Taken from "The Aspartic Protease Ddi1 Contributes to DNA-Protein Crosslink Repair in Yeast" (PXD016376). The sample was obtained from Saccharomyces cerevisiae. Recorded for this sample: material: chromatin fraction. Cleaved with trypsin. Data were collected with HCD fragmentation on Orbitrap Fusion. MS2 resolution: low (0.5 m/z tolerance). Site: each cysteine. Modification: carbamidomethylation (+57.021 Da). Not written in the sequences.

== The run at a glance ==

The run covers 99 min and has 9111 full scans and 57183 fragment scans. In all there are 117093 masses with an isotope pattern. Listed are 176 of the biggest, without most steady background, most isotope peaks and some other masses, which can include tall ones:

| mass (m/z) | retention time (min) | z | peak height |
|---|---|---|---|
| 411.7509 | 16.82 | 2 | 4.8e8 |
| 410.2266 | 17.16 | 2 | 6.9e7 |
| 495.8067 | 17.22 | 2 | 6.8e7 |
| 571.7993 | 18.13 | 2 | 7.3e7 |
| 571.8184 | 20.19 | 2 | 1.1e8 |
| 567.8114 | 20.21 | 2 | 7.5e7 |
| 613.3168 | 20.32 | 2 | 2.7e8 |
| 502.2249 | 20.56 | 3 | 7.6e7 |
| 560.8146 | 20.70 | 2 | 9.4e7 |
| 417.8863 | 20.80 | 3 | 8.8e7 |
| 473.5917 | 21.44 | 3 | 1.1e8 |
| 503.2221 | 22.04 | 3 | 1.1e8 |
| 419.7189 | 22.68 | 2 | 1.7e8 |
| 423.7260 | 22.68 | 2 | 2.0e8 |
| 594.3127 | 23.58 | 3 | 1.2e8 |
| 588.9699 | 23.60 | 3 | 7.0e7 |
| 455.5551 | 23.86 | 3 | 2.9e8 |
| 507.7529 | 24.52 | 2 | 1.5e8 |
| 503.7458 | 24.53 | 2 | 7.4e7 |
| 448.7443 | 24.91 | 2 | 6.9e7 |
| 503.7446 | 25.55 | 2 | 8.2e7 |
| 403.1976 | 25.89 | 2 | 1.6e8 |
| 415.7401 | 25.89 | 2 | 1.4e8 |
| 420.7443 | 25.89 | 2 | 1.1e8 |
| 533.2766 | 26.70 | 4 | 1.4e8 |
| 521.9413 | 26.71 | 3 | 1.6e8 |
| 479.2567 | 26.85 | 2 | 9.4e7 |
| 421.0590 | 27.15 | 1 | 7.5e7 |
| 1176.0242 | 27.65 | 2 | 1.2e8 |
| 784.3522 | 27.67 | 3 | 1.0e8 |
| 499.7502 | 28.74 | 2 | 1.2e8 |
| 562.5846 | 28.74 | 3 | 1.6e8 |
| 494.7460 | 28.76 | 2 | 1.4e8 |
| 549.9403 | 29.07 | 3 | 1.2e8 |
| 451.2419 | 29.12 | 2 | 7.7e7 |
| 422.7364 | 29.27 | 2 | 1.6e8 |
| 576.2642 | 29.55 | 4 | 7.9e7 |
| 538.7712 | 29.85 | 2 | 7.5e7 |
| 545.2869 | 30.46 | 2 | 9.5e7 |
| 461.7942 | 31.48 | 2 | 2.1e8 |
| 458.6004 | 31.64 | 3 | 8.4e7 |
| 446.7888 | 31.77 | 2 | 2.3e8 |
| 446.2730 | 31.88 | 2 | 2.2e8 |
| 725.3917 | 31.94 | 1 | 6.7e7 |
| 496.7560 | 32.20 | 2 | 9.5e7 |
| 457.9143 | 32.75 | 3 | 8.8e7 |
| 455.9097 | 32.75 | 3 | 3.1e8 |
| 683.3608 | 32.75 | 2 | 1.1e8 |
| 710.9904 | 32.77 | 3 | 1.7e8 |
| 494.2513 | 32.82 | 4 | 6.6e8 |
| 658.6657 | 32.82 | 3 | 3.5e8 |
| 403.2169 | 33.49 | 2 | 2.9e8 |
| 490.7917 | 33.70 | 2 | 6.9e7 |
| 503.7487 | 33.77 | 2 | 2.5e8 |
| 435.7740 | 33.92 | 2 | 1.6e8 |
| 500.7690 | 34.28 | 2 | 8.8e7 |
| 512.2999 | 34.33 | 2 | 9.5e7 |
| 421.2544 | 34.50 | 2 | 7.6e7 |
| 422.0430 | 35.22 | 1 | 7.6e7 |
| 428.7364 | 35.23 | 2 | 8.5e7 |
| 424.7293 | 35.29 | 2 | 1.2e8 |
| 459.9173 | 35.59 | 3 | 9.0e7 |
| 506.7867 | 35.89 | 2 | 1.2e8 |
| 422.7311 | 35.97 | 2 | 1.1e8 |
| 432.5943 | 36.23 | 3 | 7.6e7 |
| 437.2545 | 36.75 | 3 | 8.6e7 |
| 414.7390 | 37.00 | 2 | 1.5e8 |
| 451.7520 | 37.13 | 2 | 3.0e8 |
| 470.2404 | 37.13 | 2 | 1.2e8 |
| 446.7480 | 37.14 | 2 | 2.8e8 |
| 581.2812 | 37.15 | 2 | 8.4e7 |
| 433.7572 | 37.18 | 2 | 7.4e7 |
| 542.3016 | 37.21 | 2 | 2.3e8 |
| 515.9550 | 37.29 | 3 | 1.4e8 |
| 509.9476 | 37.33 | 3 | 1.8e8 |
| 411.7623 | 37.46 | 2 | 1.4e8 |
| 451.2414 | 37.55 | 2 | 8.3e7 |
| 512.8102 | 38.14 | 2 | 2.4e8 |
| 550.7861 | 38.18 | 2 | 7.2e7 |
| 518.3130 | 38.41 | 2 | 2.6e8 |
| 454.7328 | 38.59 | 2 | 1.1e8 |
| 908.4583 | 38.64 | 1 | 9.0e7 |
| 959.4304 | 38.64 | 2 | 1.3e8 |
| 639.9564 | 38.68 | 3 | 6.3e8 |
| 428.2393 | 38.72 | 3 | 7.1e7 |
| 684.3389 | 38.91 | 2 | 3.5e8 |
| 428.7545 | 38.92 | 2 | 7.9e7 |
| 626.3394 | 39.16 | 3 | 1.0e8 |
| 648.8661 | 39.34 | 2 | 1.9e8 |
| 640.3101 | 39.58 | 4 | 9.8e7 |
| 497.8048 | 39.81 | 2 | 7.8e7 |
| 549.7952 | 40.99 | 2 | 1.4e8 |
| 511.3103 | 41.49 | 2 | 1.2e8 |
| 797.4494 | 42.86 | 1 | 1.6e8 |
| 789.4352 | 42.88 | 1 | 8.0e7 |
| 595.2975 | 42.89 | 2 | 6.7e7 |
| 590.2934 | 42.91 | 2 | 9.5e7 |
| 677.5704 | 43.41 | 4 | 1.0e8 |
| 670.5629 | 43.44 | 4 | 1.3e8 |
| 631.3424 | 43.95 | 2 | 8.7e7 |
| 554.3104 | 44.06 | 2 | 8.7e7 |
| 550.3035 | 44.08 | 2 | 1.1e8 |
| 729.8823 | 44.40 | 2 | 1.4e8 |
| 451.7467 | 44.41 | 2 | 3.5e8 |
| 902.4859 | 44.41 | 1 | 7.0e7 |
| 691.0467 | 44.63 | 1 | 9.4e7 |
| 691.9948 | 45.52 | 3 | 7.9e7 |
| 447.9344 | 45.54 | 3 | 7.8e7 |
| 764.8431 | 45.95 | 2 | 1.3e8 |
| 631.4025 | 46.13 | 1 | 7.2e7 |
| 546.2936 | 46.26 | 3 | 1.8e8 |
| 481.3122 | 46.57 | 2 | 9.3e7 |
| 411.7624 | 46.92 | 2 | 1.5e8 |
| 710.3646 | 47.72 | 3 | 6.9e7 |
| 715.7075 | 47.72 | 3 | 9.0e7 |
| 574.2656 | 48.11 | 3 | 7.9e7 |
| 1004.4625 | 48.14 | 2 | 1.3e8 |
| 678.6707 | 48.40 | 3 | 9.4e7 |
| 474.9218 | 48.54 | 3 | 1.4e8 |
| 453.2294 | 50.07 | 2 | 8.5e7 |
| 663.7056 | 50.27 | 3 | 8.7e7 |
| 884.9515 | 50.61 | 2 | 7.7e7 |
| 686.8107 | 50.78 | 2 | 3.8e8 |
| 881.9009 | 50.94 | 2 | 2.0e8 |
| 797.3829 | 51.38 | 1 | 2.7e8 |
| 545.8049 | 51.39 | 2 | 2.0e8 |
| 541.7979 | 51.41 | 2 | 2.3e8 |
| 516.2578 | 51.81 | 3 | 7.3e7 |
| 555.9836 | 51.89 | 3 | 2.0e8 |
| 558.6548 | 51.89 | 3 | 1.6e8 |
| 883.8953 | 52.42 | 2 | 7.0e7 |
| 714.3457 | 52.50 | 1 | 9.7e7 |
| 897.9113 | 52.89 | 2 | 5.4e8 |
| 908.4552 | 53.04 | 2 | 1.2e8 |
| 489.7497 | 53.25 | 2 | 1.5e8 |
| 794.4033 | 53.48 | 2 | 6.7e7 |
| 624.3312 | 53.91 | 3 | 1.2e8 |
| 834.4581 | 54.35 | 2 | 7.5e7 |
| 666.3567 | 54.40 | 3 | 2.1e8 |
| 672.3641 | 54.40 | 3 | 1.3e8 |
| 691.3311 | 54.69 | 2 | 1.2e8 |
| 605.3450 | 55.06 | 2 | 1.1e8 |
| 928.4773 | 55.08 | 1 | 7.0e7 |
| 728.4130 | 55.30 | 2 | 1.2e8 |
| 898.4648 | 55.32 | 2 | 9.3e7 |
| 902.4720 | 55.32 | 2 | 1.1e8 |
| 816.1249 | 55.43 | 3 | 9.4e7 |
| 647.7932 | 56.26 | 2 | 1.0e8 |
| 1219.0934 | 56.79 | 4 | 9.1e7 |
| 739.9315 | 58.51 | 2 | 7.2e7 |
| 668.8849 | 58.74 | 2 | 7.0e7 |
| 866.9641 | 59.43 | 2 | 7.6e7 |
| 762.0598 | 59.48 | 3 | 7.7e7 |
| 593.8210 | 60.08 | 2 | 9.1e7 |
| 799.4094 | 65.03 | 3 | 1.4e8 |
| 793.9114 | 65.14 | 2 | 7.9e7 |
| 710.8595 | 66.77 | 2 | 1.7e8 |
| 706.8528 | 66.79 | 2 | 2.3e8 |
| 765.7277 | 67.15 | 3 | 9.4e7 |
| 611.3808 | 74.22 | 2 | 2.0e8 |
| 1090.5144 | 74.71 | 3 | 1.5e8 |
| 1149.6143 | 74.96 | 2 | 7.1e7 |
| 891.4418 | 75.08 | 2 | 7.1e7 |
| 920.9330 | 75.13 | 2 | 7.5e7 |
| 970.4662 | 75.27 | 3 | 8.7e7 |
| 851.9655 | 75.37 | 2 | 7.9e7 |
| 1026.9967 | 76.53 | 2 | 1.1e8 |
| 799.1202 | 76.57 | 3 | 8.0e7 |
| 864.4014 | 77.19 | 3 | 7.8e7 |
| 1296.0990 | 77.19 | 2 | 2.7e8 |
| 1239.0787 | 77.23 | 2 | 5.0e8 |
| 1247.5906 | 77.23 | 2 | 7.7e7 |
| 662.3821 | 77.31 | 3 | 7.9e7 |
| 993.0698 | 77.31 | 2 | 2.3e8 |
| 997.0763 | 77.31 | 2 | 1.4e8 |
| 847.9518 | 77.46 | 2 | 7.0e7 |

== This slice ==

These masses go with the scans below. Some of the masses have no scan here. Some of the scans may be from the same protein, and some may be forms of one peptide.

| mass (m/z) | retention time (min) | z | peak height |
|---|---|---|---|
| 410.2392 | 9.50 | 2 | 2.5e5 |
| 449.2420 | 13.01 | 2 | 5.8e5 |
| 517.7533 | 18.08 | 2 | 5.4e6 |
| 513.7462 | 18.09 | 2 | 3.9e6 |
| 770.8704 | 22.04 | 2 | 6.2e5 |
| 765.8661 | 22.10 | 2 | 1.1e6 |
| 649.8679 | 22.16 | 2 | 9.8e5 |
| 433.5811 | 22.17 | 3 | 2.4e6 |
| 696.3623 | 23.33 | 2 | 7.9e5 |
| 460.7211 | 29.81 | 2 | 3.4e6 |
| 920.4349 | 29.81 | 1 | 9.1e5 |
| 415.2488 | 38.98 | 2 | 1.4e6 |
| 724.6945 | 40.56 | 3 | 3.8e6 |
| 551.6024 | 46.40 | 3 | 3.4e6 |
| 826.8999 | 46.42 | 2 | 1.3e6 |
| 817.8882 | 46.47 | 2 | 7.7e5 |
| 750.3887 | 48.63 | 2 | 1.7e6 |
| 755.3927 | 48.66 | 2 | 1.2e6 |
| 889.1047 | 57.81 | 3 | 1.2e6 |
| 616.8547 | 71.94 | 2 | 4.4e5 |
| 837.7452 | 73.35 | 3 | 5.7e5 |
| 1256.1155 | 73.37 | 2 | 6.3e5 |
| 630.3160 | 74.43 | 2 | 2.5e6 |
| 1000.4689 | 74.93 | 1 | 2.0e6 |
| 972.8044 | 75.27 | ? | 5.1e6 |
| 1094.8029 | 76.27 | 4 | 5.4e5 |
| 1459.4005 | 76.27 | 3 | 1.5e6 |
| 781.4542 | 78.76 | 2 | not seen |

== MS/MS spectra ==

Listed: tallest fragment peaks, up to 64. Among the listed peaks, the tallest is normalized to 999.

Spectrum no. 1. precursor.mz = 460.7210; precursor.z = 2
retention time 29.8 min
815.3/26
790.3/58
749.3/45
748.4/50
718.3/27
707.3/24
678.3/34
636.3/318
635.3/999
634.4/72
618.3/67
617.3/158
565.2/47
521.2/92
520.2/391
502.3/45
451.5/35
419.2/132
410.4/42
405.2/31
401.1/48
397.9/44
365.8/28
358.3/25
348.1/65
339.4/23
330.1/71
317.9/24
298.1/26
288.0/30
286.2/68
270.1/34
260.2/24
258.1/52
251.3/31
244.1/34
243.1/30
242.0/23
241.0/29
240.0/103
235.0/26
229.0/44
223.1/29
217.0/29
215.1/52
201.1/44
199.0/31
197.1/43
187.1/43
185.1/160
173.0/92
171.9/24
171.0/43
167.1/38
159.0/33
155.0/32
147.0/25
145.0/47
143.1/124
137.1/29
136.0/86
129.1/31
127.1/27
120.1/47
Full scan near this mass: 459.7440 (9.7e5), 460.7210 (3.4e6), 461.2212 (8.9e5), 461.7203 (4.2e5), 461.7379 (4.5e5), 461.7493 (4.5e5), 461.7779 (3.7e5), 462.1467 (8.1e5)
Leading candidate: DGIDTAYR[Label:13C(6)15N(4)]
Assignment confidence: 0.99
Fragment ions: 136.0 [Y immonium], 145.0 [a2], 155.0 [b2-H2O], 167.1 [y1-H2O], 173.0 [b2], 185.1 [y1], 258.1 [a3], 286.2 [b3], 348.1 [y2], 401.1 [b4], 419.2 [y3], 520.2 [y4], 521.2 [y4 isotope], 617.3 [y5-H2O], 635.3 [y5], 636.3 [y5 isotope], 718.3 [b7-H2O], 748.4 [y6]

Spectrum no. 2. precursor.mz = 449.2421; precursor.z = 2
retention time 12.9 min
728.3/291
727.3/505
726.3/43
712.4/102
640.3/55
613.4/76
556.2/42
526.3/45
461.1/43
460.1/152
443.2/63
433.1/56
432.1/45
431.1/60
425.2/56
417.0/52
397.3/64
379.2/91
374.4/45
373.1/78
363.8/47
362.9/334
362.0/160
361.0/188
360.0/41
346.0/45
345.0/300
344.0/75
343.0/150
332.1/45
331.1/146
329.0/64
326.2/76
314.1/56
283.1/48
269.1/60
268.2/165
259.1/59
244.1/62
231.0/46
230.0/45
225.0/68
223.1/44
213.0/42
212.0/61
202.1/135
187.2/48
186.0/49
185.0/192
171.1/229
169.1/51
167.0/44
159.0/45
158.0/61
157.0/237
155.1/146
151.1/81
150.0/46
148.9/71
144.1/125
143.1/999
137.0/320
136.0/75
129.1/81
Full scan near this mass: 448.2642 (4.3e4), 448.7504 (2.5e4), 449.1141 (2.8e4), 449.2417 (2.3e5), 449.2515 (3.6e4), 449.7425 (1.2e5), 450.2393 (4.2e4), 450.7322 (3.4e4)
Leading candidate: AVSNEELK[Label:13C(6)15N(2)]
Assignment confidence: 0.99
Fragment ions: 137.0 [y1-H2O], 143.1 [a2], 155.1 [y1], 171.1 [b2], 230.0 [a3], 268.2 [y2], 379.2 [y3-H2O], 397.3 [y3], 526.3 [y4], 640.3 [y5], 726.3 [b7-NH3], 727.3 [y6], 728.3 [y6 isotope]

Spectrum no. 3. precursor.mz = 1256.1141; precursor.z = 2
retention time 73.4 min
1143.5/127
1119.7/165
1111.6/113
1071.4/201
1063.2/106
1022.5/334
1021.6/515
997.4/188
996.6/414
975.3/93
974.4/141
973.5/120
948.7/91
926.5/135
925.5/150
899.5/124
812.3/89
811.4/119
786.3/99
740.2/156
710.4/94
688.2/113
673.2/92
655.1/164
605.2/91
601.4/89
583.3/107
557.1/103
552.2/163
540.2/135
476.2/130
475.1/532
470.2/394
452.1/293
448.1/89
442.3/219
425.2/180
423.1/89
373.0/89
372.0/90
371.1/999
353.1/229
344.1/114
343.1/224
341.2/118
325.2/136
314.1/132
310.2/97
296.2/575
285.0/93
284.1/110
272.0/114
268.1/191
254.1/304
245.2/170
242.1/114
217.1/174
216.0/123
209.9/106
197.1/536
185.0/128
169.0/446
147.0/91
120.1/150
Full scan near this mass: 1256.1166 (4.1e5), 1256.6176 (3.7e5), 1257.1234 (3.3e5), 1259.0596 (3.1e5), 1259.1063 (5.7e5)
Leading candidate: SSPVVPFDDPTLLFANAGMNQYK
Assignment confidence: 0.99
Fragment ions: 120.1 [F immonium], 147.0 [y1 or a2], 254.1 [b3-H2O], 272.0 [b3], 310.2 [y2], 343.1 [a4], 353.1 [b4-H2O], 371.1 [b4], 372.0 [b4 isotope], 442.3 [a5], 452.1 [b5-H2O], 470.2 [b5], 552.2 [y4], 740.2 [y6], 811.4 [b8-H2O or y7], 899.5 [y16++], 925.5 [y8], 1021.6 [y18++], 1143.5 [y10]

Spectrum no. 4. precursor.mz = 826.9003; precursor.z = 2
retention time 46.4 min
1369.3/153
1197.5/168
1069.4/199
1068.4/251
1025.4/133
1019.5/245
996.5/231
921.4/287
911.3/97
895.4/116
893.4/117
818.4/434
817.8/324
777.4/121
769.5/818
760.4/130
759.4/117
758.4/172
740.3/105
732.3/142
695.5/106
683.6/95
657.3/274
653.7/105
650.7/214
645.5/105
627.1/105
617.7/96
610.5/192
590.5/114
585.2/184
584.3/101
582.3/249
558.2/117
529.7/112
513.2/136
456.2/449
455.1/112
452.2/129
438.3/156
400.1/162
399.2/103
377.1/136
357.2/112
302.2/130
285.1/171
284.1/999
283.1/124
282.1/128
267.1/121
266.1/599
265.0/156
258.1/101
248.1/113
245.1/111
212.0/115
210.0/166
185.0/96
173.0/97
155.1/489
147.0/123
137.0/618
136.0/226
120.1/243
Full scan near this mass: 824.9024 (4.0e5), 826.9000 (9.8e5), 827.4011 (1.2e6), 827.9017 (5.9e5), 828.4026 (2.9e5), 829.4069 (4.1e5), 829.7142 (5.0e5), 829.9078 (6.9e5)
Leading candidate: DR[Label:13C(6)15N(4)]LYVTYFEGDEK[Label:13C(6)15N(2)]
Assignment confidence: 0.99
Fragment ions: 120.1 [F immonium], 136.0 [Y immonium], 137.0 [y1-H2O], 155.1 [y1], 265.0 [b2-NH3], 282.1 [b2], 284.1 [y2], 377.1 [b3-H2O], 399.2 [y3], 456.2 [y4], 558.2 [b4], 585.2 [y5], 657.3 [b5], 732.3 [y6], 740.3 [b6-H2O], 758.4 [b6], 769.5 [y12++], 817.8 [p-H2O++], 893.4 [a7], 895.4 [y7], 921.4 [b7], 996.5 [y8], 1068.4 [b8], 1069.4 [b8 isotope], 1197.5 [b9]

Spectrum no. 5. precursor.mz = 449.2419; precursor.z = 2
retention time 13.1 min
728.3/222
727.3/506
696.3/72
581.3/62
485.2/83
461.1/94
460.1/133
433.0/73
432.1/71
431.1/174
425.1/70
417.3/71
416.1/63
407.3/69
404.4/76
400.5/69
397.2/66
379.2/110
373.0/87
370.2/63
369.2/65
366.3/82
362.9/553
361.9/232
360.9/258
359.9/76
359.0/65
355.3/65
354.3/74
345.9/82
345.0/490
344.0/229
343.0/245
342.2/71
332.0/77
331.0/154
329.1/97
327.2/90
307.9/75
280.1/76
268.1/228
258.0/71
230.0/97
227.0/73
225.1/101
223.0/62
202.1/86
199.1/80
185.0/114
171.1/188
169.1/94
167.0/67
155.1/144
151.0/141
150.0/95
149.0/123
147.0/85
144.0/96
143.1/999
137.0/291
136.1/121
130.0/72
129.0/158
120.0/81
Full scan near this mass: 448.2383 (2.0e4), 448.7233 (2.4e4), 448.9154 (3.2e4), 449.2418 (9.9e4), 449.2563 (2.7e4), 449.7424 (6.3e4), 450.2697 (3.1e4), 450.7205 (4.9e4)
The same precursor as scan 2 and at about the same time. Shared peaks include scan 2's b2, y1, y2, y3 and y6.
Leading candidate: AVSNEELK[Label:13C(6)15N(2)]
Assignment confidence: 0.99
Fragment ions: 137.0 [y1-H2O], 143.1 [a2], 155.1 [y1], 171.1 [b2], 230.0 [a3], 258.0 [b3], 268.1 [y2], 354.3 [b4-H2O], 379.2 [y3-H2O], 397.2 [y3], 727.3 [y6], 728.3 [y6 isotope]

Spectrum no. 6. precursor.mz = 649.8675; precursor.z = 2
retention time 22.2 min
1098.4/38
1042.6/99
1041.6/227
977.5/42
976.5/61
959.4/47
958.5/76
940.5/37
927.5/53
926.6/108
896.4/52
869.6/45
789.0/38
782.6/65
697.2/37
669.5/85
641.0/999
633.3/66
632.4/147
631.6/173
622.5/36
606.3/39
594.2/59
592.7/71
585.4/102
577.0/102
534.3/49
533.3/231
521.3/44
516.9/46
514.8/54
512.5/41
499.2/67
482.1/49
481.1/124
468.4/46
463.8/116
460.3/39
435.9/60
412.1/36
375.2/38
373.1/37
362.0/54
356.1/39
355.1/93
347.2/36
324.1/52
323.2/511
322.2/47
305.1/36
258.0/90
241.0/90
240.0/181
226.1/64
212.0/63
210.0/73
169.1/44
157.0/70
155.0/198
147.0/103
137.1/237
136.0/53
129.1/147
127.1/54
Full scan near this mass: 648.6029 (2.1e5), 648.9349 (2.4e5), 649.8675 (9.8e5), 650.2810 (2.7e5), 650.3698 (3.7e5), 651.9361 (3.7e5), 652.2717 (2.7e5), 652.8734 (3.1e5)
Leading candidate: EQDGSLK[Label:13C(6)15N(2)]PLPAK[Label:13C(6)15N(2)]
Assignment confidence: 0.99
Fragment ions: 137.1 [y1-H2O], 155.0 [y1], 226.1 [y2], 240.0 [b2-H2O], 258.0 [b2], 305.1 [y3-H2O], 323.2 [y3], 355.1 [b3-H2O], 373.1 [b3], 412.1 [b4-H2O], 463.8 [y9++], 499.2 [b5-H2O], 521.3 [y10++], 533.3 [y5], 534.3 [y5 isotope], 585.4 [y11++], 641.0 [p-H2O++], 669.5 [y6], 782.6 [y7], 869.6 [y8], 926.6 [y9], 927.5 [y9 isotope], 958.5 [b9-H2O], 976.5 [b9], 977.5 [b9 isotope], 1041.6 [y10], 1042.6 [y10 isotope]

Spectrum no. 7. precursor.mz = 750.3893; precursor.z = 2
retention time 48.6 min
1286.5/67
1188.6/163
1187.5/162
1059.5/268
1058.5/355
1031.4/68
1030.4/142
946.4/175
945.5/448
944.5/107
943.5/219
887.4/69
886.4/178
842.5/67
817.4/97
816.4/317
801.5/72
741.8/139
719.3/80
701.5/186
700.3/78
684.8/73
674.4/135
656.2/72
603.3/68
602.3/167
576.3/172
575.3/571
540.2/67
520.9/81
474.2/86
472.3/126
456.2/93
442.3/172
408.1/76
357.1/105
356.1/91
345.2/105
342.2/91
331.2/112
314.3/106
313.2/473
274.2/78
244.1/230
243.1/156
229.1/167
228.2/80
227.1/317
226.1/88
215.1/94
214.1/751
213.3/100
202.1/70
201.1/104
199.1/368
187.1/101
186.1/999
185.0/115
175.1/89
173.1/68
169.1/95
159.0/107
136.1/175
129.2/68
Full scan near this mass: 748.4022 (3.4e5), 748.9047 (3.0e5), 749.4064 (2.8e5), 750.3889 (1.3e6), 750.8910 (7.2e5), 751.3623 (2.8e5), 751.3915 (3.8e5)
Leading candidate: NVVELEDVQEAVR
Assignment confidence: 0.99
Fragment ions: 175.1 [y1], 186.1 [a2], 214.1 [b2], 274.2 [y2], 313.2 [b3], 345.2 [y3], 442.3 [b4], 456.2 [y4-H2O], 474.2 [y4], 520.9 [y9-H2O++], 602.3 [y5], 603.3 [y5 isotope], 701.5 [y6], 816.4 [y7], 817.4 [y7 isotope], 945.5 [y8], 946.4 [y8 isotope], 1058.5 [y9], 1059.5 [y9 isotope], 1187.5 [y10], 1286.5 [y11]

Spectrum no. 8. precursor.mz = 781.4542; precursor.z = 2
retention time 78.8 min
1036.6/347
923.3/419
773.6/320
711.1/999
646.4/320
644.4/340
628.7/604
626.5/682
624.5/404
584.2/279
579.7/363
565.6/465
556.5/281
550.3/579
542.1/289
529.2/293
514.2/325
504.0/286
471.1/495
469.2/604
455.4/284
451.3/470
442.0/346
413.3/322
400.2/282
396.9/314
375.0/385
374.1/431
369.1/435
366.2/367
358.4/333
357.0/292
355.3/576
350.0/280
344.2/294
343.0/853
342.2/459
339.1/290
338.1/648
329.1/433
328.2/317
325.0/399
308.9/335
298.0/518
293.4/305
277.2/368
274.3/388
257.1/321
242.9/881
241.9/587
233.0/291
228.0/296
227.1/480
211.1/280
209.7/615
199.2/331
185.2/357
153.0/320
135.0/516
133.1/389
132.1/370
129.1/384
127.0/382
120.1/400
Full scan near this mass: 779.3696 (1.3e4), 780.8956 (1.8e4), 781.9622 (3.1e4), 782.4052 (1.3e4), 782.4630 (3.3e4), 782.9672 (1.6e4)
Leading candidate: unknown

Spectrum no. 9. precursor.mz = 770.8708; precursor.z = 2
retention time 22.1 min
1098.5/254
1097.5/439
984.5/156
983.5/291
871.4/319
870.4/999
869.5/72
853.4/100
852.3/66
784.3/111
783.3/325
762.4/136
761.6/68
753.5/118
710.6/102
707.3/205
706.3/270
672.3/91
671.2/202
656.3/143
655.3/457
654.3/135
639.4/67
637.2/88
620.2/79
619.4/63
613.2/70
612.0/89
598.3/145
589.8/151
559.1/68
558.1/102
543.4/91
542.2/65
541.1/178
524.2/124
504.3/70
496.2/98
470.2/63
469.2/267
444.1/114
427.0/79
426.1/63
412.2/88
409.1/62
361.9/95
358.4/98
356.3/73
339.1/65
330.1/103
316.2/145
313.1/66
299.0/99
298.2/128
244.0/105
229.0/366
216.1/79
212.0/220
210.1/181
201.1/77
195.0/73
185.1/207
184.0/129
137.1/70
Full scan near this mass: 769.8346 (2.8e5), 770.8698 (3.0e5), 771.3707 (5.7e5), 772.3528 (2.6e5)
Leading candidate: NNSQNLSQGEGNIR[Label:13C(6)15N(4)]
Assignment confidence: 0.99
Fragment ions: 185.1 [y1], 201.1 [a2], 212.0 [b2-NH3], 229.0 [b2], 298.2 [y2], 316.2 [b3], 412.2 [y3], 426.1 [b4-H2O], 444.1 [b4], 469.2 [y4], 470.2 [y4 isotope], 541.1 [b5-NH3], 542.2 [b5-NH3 isotope], 558.1 [b5], 598.3 [y5], 637.2 [y6-H2O], 654.3 [b6-NH3], 655.3 [y6], 656.3 [y6 isotope], 671.2 [b6], 672.3 [b6 isotope], 783.3 [y7], 784.3 [y7 isotope], 852.3 [y8-H2O], 853.4 [y8-NH3], 870.4 [y8], 871.4 [y8 isotope], 983.5 [y9], 984.5 [y9 isotope], 1097.5 [y10], 1098.5 [y10 isotope]

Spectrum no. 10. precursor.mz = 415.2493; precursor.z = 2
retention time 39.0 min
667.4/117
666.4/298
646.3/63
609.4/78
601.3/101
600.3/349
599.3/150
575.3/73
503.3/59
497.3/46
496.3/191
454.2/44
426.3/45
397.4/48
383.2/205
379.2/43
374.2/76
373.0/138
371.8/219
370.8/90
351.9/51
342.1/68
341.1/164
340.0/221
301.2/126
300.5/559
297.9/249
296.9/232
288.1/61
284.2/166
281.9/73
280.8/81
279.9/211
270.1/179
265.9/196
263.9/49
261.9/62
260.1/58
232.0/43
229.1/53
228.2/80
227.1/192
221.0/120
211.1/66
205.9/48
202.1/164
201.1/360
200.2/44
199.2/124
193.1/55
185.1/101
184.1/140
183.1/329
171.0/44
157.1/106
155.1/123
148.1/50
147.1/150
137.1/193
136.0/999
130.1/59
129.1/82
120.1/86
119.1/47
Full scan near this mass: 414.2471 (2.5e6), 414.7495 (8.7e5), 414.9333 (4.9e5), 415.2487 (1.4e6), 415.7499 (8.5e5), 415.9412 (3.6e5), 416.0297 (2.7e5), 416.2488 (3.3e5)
Leading candidate: YGIILDK[Label:13C(6)15N(2)]
Assignment confidence: 0.99
Fragment ions: 155.1 [y1], 193.1 [a2], 221.0 [b2], 270.1 [y2], 383.2 [y3], 496.3 [y4], 497.3 [y4 isotope], 609.4 [y5], 666.4 [y6], 667.4 [y6 isotope]

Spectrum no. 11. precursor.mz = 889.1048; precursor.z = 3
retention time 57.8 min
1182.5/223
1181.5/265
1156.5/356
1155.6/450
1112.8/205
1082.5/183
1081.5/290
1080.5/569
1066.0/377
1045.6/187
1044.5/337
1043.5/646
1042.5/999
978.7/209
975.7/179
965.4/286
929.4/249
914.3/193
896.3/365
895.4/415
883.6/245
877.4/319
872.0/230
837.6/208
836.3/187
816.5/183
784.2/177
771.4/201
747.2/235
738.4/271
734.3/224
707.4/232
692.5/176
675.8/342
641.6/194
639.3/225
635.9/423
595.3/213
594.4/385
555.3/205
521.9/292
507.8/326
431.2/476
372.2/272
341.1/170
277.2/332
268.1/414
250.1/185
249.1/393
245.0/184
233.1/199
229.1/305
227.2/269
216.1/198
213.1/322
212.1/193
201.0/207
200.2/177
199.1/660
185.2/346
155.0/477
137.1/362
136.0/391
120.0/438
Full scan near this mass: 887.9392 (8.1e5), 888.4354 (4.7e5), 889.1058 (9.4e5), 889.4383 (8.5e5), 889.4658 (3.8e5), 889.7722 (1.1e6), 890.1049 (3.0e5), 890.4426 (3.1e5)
Leading candidate: ILDER[Label:13C(6)15N(4)]EEFINNTTDEELYYIK[Label:13C(6)15N(2)]
Assignment confidence: 0.99
Fragment ions: 120.0 [F immonium], 136.0 [Y immonium], 155.0 [y1], 199.1 [a2], 216.1 [y3++], 227.2 [b2], 268.1 [y2], 431.2 [y3], 521.9 [b8++], 594.4 [y4], 692.5 [b11++], 707.4 [y5], 734.3 [b12-NH3++ or b12-H2O++], 836.3 [y6], 895.4 [b7], 965.4 [y7], 1042.5 [b8], 1043.5 [b8 isotope], 1080.5 [y8], 1081.5 [y8 isotope], 1155.6 [b9], 1156.5 [b9 isotope], 1181.5 [y9], 1182.5 [y9 isotope]

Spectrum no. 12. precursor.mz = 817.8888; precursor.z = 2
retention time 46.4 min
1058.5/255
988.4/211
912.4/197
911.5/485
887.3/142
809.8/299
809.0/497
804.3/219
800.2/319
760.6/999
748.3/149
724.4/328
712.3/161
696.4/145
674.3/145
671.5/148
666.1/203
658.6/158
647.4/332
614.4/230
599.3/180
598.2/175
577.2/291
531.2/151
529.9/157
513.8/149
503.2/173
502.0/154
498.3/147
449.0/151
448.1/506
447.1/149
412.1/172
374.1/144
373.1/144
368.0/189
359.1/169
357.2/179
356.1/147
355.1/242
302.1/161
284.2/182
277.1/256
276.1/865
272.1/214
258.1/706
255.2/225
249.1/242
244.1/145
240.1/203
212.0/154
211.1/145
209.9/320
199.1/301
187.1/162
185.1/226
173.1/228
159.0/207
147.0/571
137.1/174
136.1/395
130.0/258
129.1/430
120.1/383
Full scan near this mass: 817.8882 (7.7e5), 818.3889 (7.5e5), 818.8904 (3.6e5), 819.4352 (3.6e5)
Leading candidate: DRLYVTYFEGDEK
Assignment confidence: 0.99
Fragment ions: 120.1 [F immonium], 129.1 [y1-H2O], 136.1 [Y immonium], 147.0 [y1], 244.1 [a2], 255.2 [b2-NH3], 272.1 [b2], 276.1 [y2], 357.2 [a3], 368.0 [b3-NH3], 373.1 [y3-H2O], 448.1 [y4], 449.0 [y4 isotope], 531.2 [b4-NH3], 577.2 [y5], 647.4 [b5], 724.4 [y6], 748.3 [b6], 760.6 [y12++], 809.0 [p-H2O++], 887.3 [y7], 911.5 [b7], 912.4 [b7 isotope], 988.4 [y8], 1058.5 [b8]

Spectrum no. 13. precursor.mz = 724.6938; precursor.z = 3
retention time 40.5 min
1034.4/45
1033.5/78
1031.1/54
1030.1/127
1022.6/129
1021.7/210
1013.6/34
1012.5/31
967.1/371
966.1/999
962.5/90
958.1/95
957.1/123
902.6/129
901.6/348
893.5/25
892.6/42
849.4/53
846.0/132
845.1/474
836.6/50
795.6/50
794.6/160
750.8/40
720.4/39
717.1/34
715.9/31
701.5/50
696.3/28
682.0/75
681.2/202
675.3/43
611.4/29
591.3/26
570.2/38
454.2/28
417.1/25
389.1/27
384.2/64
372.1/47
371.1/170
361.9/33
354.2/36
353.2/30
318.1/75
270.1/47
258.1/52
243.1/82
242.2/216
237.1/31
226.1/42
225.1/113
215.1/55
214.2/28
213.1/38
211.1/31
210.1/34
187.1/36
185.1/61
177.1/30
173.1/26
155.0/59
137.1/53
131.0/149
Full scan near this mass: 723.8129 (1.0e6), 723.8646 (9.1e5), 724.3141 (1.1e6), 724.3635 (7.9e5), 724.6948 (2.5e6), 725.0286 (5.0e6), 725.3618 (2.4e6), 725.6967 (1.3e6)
Leading candidate: IQEITSVR[Label:13C(6)15N(4)]PYSGNFGENDK[Label:13C(6)15N(2)]
Assignment confidence: 0.99
Fragment ions: 137.1 [y1-H2O], 155.0 [y1], 225.1 [b2-NH3], 242.2 [b2], 270.1 [y2], 353.2 [b3-H2O], 354.2 [b3-NH3], 371.1 [b3], 372.1 [b3 isotope], 384.2 [y3], 570.2 [y5], 701.5 [y12++], 750.8 [y13++], 794.6 [y14++], 845.1 [y15++], 901.6 [y16++], 957.1 [y17-H2O++], 966.1 [y17++], 1030.1 [y18++]

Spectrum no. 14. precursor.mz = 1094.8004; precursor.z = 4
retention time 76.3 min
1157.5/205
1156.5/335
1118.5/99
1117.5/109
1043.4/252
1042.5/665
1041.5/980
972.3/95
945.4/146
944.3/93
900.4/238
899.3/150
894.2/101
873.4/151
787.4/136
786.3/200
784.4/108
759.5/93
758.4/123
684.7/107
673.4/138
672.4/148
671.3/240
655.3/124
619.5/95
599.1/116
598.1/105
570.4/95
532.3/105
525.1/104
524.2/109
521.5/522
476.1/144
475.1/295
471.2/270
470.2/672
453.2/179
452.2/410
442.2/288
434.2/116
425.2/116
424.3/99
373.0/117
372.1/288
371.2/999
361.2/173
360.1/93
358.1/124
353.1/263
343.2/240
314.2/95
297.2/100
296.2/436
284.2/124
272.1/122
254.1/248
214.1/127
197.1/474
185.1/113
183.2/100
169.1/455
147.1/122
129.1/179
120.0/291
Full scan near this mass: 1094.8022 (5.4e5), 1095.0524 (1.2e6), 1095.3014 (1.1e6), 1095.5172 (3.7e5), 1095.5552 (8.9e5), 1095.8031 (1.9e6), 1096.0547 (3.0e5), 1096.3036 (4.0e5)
Compared with scan 3, the neutral mass is about 1864.96 Da heavier. Recurring here: scan 3's b3, b4 and b5.
Leading candidate: SSPVVPFDDPTLLFANAGMNQYKPIFLGTVDPASDFYTLK
Assignment confidence: 0.90
Fragment ions: 120.0 [F immonium], 147.1 [y1], 254.1 [b3-H2O], 272.1 [b3], 343.2 [y3-H2O or a4], 353.1 [b4-H2O], 361.2 [y3], 371.2 [b4], 372.1 [b4 isotope], 442.2 [a5], 452.2 [b5-H2O], 470.2 [b5], 471.2 [b5 isotope], 521.5 [y9++ or b10++], 524.2 [y4], 671.3 [y5], 786.3 [y6], 873.4 [y7], 944.3 [b9 or y8], 1041.5 [y9 or b10], 1156.5 [y10], 1157.5 [y10 isotope]

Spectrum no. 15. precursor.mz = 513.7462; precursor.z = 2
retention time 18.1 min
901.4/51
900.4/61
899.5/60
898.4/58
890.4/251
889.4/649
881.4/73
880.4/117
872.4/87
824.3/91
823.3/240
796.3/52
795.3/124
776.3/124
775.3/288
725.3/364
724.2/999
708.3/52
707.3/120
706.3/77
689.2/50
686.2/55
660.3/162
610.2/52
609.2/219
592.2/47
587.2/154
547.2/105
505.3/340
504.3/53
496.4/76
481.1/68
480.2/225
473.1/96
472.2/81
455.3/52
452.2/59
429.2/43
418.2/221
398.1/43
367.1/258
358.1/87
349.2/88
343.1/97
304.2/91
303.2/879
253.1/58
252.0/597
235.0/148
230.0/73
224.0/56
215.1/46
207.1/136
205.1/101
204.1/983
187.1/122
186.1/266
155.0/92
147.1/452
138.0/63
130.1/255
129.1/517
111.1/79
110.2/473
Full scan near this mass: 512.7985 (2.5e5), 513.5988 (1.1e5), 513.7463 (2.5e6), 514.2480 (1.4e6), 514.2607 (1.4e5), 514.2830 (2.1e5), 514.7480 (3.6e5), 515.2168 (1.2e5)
Leading candidate: HNDLEDVGK
Assignment confidence: 0.99
Fragment ions: 129.1 [y1-H2O], 147.1 [y1], 186.1 [y2-H2O], 204.1 [y2], 224.0 [a2], 235.0 [b2-NH3], 252.0 [b2], 303.2 [y3], 349.2 [b3-H2O], 367.1 [b3], 418.2 [y4], 452.2 [a4], 480.2 [b4], 481.1 [b4 isotope], 547.2 [y5], 592.2 [b5-NH3], 609.2 [b5], 610.2 [b5 isotope], 660.3 [y6], 706.3 [b6-H2O], 707.3 [b6-NH3], 708.3 [b6-NH3 isotope], 724.2 [b6], 725.3 [b6 isotope], 775.3 [y7], 776.3 [y7 isotope], 795.3 [a7], 823.3 [b7], 824.3 [b7 isotope], 872.4 [y8-NH3], 880.4 [b8], 881.4 [b8 isotope], 889.4 [y8], 890.4 [y8 isotope]

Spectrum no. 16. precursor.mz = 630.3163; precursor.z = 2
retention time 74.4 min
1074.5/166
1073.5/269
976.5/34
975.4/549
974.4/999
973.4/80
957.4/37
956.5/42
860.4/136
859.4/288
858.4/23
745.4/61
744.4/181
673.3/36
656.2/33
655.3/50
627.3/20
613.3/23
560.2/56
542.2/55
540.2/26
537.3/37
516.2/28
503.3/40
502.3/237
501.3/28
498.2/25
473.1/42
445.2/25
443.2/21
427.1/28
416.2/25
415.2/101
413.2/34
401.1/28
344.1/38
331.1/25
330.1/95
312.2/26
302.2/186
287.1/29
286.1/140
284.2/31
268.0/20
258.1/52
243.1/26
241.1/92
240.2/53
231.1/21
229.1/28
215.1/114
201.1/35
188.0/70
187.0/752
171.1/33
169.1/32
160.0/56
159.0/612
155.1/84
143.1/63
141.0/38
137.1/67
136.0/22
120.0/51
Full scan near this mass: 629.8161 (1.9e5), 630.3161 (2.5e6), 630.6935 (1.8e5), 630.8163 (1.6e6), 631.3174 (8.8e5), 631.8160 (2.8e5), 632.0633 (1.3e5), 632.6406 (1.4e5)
Leading candidate: DAVDDLESLFK[Label:13C(6)15N(2)]
Assignment confidence: 0.99
Fragment ions: 120.0 [F immonium], 137.1 [y1-H2O], 155.1 [y1], 159.0 [a2], 169.1 [b2-H2O], 187.0 [b2], 258.1 [a3], 268.0 [b3-H2O], 284.2 [y2-H2O], 286.1 [b3], 302.2 [y2], 401.1 [b4], 415.2 [y3], 416.2 [y3 isotope], 498.2 [b5-H2O], 502.3 [y4], 503.3 [y4 isotope], 516.2 [b5], 537.3 [y9++], 613.3 [y5-H2O], 744.4 [y6], 745.4 [y6 isotope], 859.4 [y7], 860.4 [y7 isotope], 956.5 [y8-H2O], 974.4 [y8], 975.4 [y8 isotope], 1073.5 [y9], 1074.5 [y9 isotope]

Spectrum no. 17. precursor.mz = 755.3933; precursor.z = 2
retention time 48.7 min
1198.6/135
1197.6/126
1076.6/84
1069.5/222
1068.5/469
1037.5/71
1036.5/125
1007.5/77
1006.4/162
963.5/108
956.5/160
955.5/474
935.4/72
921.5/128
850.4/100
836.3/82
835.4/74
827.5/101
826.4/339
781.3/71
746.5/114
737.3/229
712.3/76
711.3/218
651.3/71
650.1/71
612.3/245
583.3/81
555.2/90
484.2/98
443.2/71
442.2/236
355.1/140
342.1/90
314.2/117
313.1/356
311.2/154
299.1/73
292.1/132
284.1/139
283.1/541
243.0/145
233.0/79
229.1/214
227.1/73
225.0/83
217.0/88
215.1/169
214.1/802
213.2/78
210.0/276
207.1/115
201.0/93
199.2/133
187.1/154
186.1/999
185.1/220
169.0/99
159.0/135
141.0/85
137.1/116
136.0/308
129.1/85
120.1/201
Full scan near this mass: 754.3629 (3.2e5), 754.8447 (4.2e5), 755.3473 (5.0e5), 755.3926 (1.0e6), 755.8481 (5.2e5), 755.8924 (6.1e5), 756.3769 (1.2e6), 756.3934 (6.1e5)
Compared with scan 7, this peptide measures about 10.01 Da heavier. Recurring here: that scan's b2, b3 and b4. Moved by the same mass: that scan's y1 to 185.1, y2 to 284.1, y3 to 355.1, y4 to 484.2, y5 to 612.3.
Leading candidate: NVVELEDVQEAVR[Label:13C(6)15N(4)]
Assignment confidence: 0.99
Fragment ions: 185.1 [y1], 186.1 [a2], 214.1 [b2], 284.1 [y2], 313.1 [b3], 355.1 [y3], 442.2 [b4], 443.2 [b4 isotope], 484.2 [y4], 555.2 [b5], 612.3 [y5], 711.3 [y6], 712.3 [y6 isotope], 746.5 [p-H2O++], 781.3 [b7-H2O], 826.4 [y7], 827.5 [y7 isotope], 955.5 [y8], 956.5 [y8 isotope], 1068.5 [y9], 1069.5 [y9 isotope], 1197.6 [y10], 1198.6 [a11]

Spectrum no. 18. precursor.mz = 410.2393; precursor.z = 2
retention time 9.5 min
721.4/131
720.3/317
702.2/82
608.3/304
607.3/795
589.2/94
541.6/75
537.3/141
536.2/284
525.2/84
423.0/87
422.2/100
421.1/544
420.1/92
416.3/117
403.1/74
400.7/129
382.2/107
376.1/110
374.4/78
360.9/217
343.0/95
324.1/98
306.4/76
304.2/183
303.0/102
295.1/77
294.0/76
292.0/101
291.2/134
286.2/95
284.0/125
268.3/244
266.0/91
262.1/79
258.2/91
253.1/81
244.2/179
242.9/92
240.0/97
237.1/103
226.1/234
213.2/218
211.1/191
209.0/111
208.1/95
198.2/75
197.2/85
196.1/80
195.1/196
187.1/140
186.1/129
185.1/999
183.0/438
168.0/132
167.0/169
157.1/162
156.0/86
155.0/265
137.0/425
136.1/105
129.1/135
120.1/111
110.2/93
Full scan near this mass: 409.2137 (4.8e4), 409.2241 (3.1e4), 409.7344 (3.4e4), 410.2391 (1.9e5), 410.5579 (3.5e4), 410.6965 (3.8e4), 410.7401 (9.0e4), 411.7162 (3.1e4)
Leading candidate: VLADHVR[Label:13C(6)15N(4)]
Assignment confidence: 0.99
Fragment ions: 185.1 [y1 or a2], 195.1 [b2-H2O], 213.2 [b2], 295.1 [y5-H2O++], 304.2 [y5++], 360.9 [y6++], 403.1 [y3-H2O], 421.1 [y3], 422.2 [y3 isotope], 536.2 [y4 or b5], 589.2 [y5-H2O], 607.3 [y5], 608.3 [y5 isotope], 720.3 [y6], 721.4 [y6 isotope]

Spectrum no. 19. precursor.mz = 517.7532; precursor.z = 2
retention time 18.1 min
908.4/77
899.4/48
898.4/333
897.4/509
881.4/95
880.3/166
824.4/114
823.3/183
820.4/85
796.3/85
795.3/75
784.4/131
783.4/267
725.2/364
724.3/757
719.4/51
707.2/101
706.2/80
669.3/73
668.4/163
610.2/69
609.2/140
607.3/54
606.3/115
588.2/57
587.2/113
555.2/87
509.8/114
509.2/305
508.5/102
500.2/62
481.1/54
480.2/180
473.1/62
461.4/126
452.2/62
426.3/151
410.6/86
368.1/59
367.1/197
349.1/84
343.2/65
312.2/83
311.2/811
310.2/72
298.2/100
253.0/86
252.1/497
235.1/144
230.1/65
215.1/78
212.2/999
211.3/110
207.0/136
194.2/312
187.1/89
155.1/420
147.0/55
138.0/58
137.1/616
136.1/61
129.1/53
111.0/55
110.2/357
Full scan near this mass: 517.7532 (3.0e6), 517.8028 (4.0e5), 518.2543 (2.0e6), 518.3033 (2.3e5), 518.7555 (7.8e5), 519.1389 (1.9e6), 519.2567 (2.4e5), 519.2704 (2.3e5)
Compared with scan 15, the neutral mass is about 8.01 Da heavier. The peaks in common include that scan's b2, b3, b4, b5, b6, b7 and b8. Shifted by that mass: scan 15's y1 to 155.1, y2 to 212.2, y3 to 311.2, y4 to 426.3, y5 to 555.2.
Leading candidate: HNDLEDVGK[Label:13C(6)15N(2)]
Assignment confidence: 0.99
Fragment ions: 137.1 [y1-H2O], 155.1 [y1], 194.2 [y2-H2O], 212.2 [y2], 235.1 [b2-NH3], 252.1 [b2], 311.2 [y3], 349.1 [b3-H2O], 367.1 [b3], 368.1 [b3 isotope], 426.3 [y4], 452.2 [a4], 480.2 [b4], 481.1 [b4 isotope], 509.2 [p-H2O++], 555.2 [y5], 609.2 [b5], 610.2 [b5 isotope], 668.4 [y6], 669.3 [y6 isotope], 706.2 [b6-H2O], 707.2 [b6-NH3], 724.3 [b6], 725.2 [b6 isotope], 783.4 [y7], 784.4 [y7 isotope], 795.3 [a7], 823.3 [b7], 824.4 [b7 isotope], 880.3 [b8], 881.4 [b8 isotope], 897.4 [y8], 898.4 [y8 isotope]

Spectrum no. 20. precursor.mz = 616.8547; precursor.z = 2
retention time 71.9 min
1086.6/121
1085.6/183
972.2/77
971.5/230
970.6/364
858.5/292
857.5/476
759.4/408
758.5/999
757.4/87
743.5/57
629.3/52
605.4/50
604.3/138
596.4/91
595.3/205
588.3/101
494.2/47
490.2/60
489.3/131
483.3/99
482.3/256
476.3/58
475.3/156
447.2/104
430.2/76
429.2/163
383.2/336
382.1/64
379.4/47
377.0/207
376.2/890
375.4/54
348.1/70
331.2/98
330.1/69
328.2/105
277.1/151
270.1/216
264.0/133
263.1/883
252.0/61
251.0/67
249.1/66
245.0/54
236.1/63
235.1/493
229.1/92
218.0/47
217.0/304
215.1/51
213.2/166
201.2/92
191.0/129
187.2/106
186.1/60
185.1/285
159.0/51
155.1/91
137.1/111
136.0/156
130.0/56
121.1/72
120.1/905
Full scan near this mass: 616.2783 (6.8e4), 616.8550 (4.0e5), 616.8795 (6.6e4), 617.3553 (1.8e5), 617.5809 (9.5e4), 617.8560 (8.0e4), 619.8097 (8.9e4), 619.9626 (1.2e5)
Leading candidate: FDLVYLVLDK[Label:13C(6)15N(2)]
Assignment confidence: 0.99
Fragment ions: 136.0 [Y immonium], 155.1 [y1], 235.1 [a2], 245.0 [b2-H2O], 263.1 [b2], 270.1 [y2], 348.1 [a3], 376.2 [b3], 377.0 [b3 isotope], 383.2 [y3], 429.2 [y7++], 447.2 [a4], 475.3 [b4], 476.3 [b4 isotope], 482.3 [y4], 483.3 [y4 isotope], 595.3 [y5], 596.4 [y5 isotope], 758.5 [y6], 759.4 [y6 isotope], 857.5 [y7], 858.5 [y7 isotope], 970.6 [y8], 971.5 [y8 isotope], 1085.6 [y9], 1086.6 [y9 isotope]

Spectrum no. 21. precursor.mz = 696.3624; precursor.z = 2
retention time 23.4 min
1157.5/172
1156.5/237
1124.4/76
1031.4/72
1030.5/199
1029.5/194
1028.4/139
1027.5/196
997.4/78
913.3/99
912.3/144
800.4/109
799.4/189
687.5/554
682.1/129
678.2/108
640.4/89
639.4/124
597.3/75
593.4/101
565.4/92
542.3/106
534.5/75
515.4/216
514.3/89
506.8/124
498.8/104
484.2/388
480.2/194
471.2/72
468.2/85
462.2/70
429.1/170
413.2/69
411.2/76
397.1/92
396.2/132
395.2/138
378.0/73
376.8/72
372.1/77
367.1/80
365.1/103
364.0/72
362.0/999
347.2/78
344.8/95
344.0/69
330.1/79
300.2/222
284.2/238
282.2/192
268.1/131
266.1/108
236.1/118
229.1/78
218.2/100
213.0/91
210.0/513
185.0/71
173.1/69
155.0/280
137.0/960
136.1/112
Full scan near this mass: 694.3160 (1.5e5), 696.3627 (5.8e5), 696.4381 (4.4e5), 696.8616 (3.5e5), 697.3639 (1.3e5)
Leading candidate: K[Label:13C(6)15N(2)]VEDICNEQIK[Label:13C(6)15N(2)]
Assignment confidence: 0.99
Fragment ions: 137.0 [y1-H2O], 155.0 [y1], 218.2 [b2-H2O], 236.1 [b2], 268.1 [y2], 347.2 [b3-H2O], 365.1 [b3], 462.2 [b4-H2O], 480.2 [b4], 498.8 [b8++], 514.3 [y8++], 593.4 [b5], 639.4 [y5], 687.5 [p-H2O++], 799.4 [y6], 800.4 [y6 isotope], 912.3 [y7], 913.3 [y7 isotope], 1027.5 [y8], 1028.4 [y8 isotope], 1124.4 [b9], 1156.5 [y9], 1157.5 [y9 isotope]

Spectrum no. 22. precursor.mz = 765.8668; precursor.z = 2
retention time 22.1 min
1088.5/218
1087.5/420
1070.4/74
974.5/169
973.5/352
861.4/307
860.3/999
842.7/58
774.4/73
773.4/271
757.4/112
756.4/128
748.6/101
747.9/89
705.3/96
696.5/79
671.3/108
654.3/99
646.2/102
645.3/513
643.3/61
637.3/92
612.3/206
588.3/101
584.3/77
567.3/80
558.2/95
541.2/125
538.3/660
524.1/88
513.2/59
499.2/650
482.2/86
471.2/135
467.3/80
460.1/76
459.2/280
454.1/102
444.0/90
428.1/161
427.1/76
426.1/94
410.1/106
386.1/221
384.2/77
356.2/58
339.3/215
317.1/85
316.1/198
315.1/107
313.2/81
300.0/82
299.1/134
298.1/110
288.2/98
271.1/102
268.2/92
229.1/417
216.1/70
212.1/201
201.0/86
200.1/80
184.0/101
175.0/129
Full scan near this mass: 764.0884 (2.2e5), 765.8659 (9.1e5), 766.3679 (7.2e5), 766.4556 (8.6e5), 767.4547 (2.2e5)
Relative to scan 9, the neutral mass is about 10.01 Da lighter. Recurring here: that scan's b2, b3, b5 and b6. Shifted by that mass: scan 9's y1 to 175.0, y2 to 288.2, y4 to 459.2, y5 to 588.3, y6 to 645.3.
Leading candidate: NNSQNLSQGEGNIR
Assignment confidence: 0.99
Fragment ions: 175.0 [y1], 201.0 [a2], 212.1 [b2-NH3], 229.1 [b2], 271.1 [y2-NH3], 288.2 [y2], 298.1 [b3-H2O], 299.1 [b3-NH3], 316.1 [b3], 384.2 [y3-H2O], 426.1 [b4-H2O], 459.2 [y4], 460.1 [y4 isotope], 541.2 [b5-NH3], 558.2 [b5], 588.3 [y5], 643.3 [a6], 645.3 [y6], 646.2 [y6 isotope], 654.3 [b6-NH3], 671.3 [b6], 773.4 [y7], 774.4 [y7 isotope], 860.3 [y8], 861.4 [y8 isotope], 973.5 [y9], 974.5 [y9 isotope], 1070.4 [y10-NH3], 1087.5 [y10], 1088.5 [y10 isotope]

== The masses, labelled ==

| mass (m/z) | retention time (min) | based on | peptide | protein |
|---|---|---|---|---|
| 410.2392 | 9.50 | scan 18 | VLADHVR[Label:13C(6)15N(4)] | ALA1 |
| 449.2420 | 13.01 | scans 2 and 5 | AVSNEELK[Label:13C(6)15N(2)] | ALA1 |
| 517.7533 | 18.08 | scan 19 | HNDLEDVGK[Label:13C(6)15N(2)] | ALA1 |
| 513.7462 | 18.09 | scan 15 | HNDLEDVGK | ALA1 |
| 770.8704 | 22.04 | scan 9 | NNSQNLSQGEGNIR[Label:13C(6)15N(4)] | MCM4 |
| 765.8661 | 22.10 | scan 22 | NNSQNLSQGEGNIR | MCM4 |
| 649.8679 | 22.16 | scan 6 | EQDGSLK[Label:13C(6)15N(2)]PLPAK[Label:13C(6)15N(2)] | ALA1 |
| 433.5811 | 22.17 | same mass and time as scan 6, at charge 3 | EQDGSLK[Label:13C(6)15N(2)]PLPAK[Label:13C(6)15N(2)] | ALA1 |
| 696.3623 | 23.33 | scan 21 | K[Label:13C(6)15N(2)]VEDICNEQIK[Label:13C(6)15N(2)] | ALA1 |
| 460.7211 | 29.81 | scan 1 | DGIDTAYR[Label:13C(6)15N(4)] | ALA1 |
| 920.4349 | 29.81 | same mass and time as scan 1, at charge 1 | DGIDTAYR[Label:13C(6)15N(4)] | ALA1 |
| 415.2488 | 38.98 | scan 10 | YGIILDK[Label:13C(6)15N(2)] | ALA1 |
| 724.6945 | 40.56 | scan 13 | IQEITSVR[Label:13C(6)15N(4)]PYSGNFGENDK[Label:13C(6)15N(2)] | ALA1 |
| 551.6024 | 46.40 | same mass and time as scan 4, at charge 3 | DR[Label:13C(6)15N(4)]LYVTYFEGDEK[Label:13C(6)15N(2)] | ALA1 |
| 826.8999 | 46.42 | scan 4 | DR[Label:13C(6)15N(4)]LYVTYFEGDEK[Label:13C(6)15N(2)] | ALA1 |
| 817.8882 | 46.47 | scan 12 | DRLYVTYFEGDEK | ALA1 |
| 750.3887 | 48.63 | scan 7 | NVVELEDVQEAVR | MCM4 |
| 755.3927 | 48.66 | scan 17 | NVVELEDVQEAVR[Label:13C(6)15N(4)] | MCM4 |
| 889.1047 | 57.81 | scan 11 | ILDER[Label:13C(6)15N(4)]EEFINNTTDEELYYIK[Label:13C(6)15N(2)] | MCM4 |
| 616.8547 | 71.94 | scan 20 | FDLVYLVLDK[Label:13C(6)15N(2)] | MCM4 |
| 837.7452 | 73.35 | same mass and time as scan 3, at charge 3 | SSPVVPFDDPTLLFANAGMNQYK | ALA1 |
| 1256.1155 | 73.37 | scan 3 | SSPVVPFDDPTLLFANAGMNQYK | ALA1 |
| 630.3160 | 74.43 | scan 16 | DAVDDLESLFK[Label:13C(6)15N(2)] | ALA1 |
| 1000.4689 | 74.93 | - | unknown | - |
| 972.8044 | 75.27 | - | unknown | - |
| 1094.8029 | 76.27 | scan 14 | SSPVVPFDDPTLLFANAGMNQYKPIFLGTVDPASDFYTLK | ALA1 |
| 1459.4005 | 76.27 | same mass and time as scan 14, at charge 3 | SSPVVPFDDPTLLFANAGMNQYKPIFLGTVDPASDFYTLK | ALA1 |
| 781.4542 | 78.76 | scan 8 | unknown | - |

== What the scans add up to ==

- Scans 1, 2, 3, 4, 5, 6, 10, 12, 13, 14, 15, 16, 18, 19 and 21: 12 peptides of Alanine--tRNA ligase, mitochondrial (ALA1, P40825). These scans cover residues 57-96, 111-119, 160-172, 254-265, 299-332, 549-555, 664-682 and 968-978 of its 983 residues.
- Scans 7, 9, 11, 17, 20 and 22: 4 peptides of DNA replication licensing factor MCM4 (MCM4, P30665). These scans cover residues 50-63, 208-228, 702-711 and 815-827 of its 933 residues.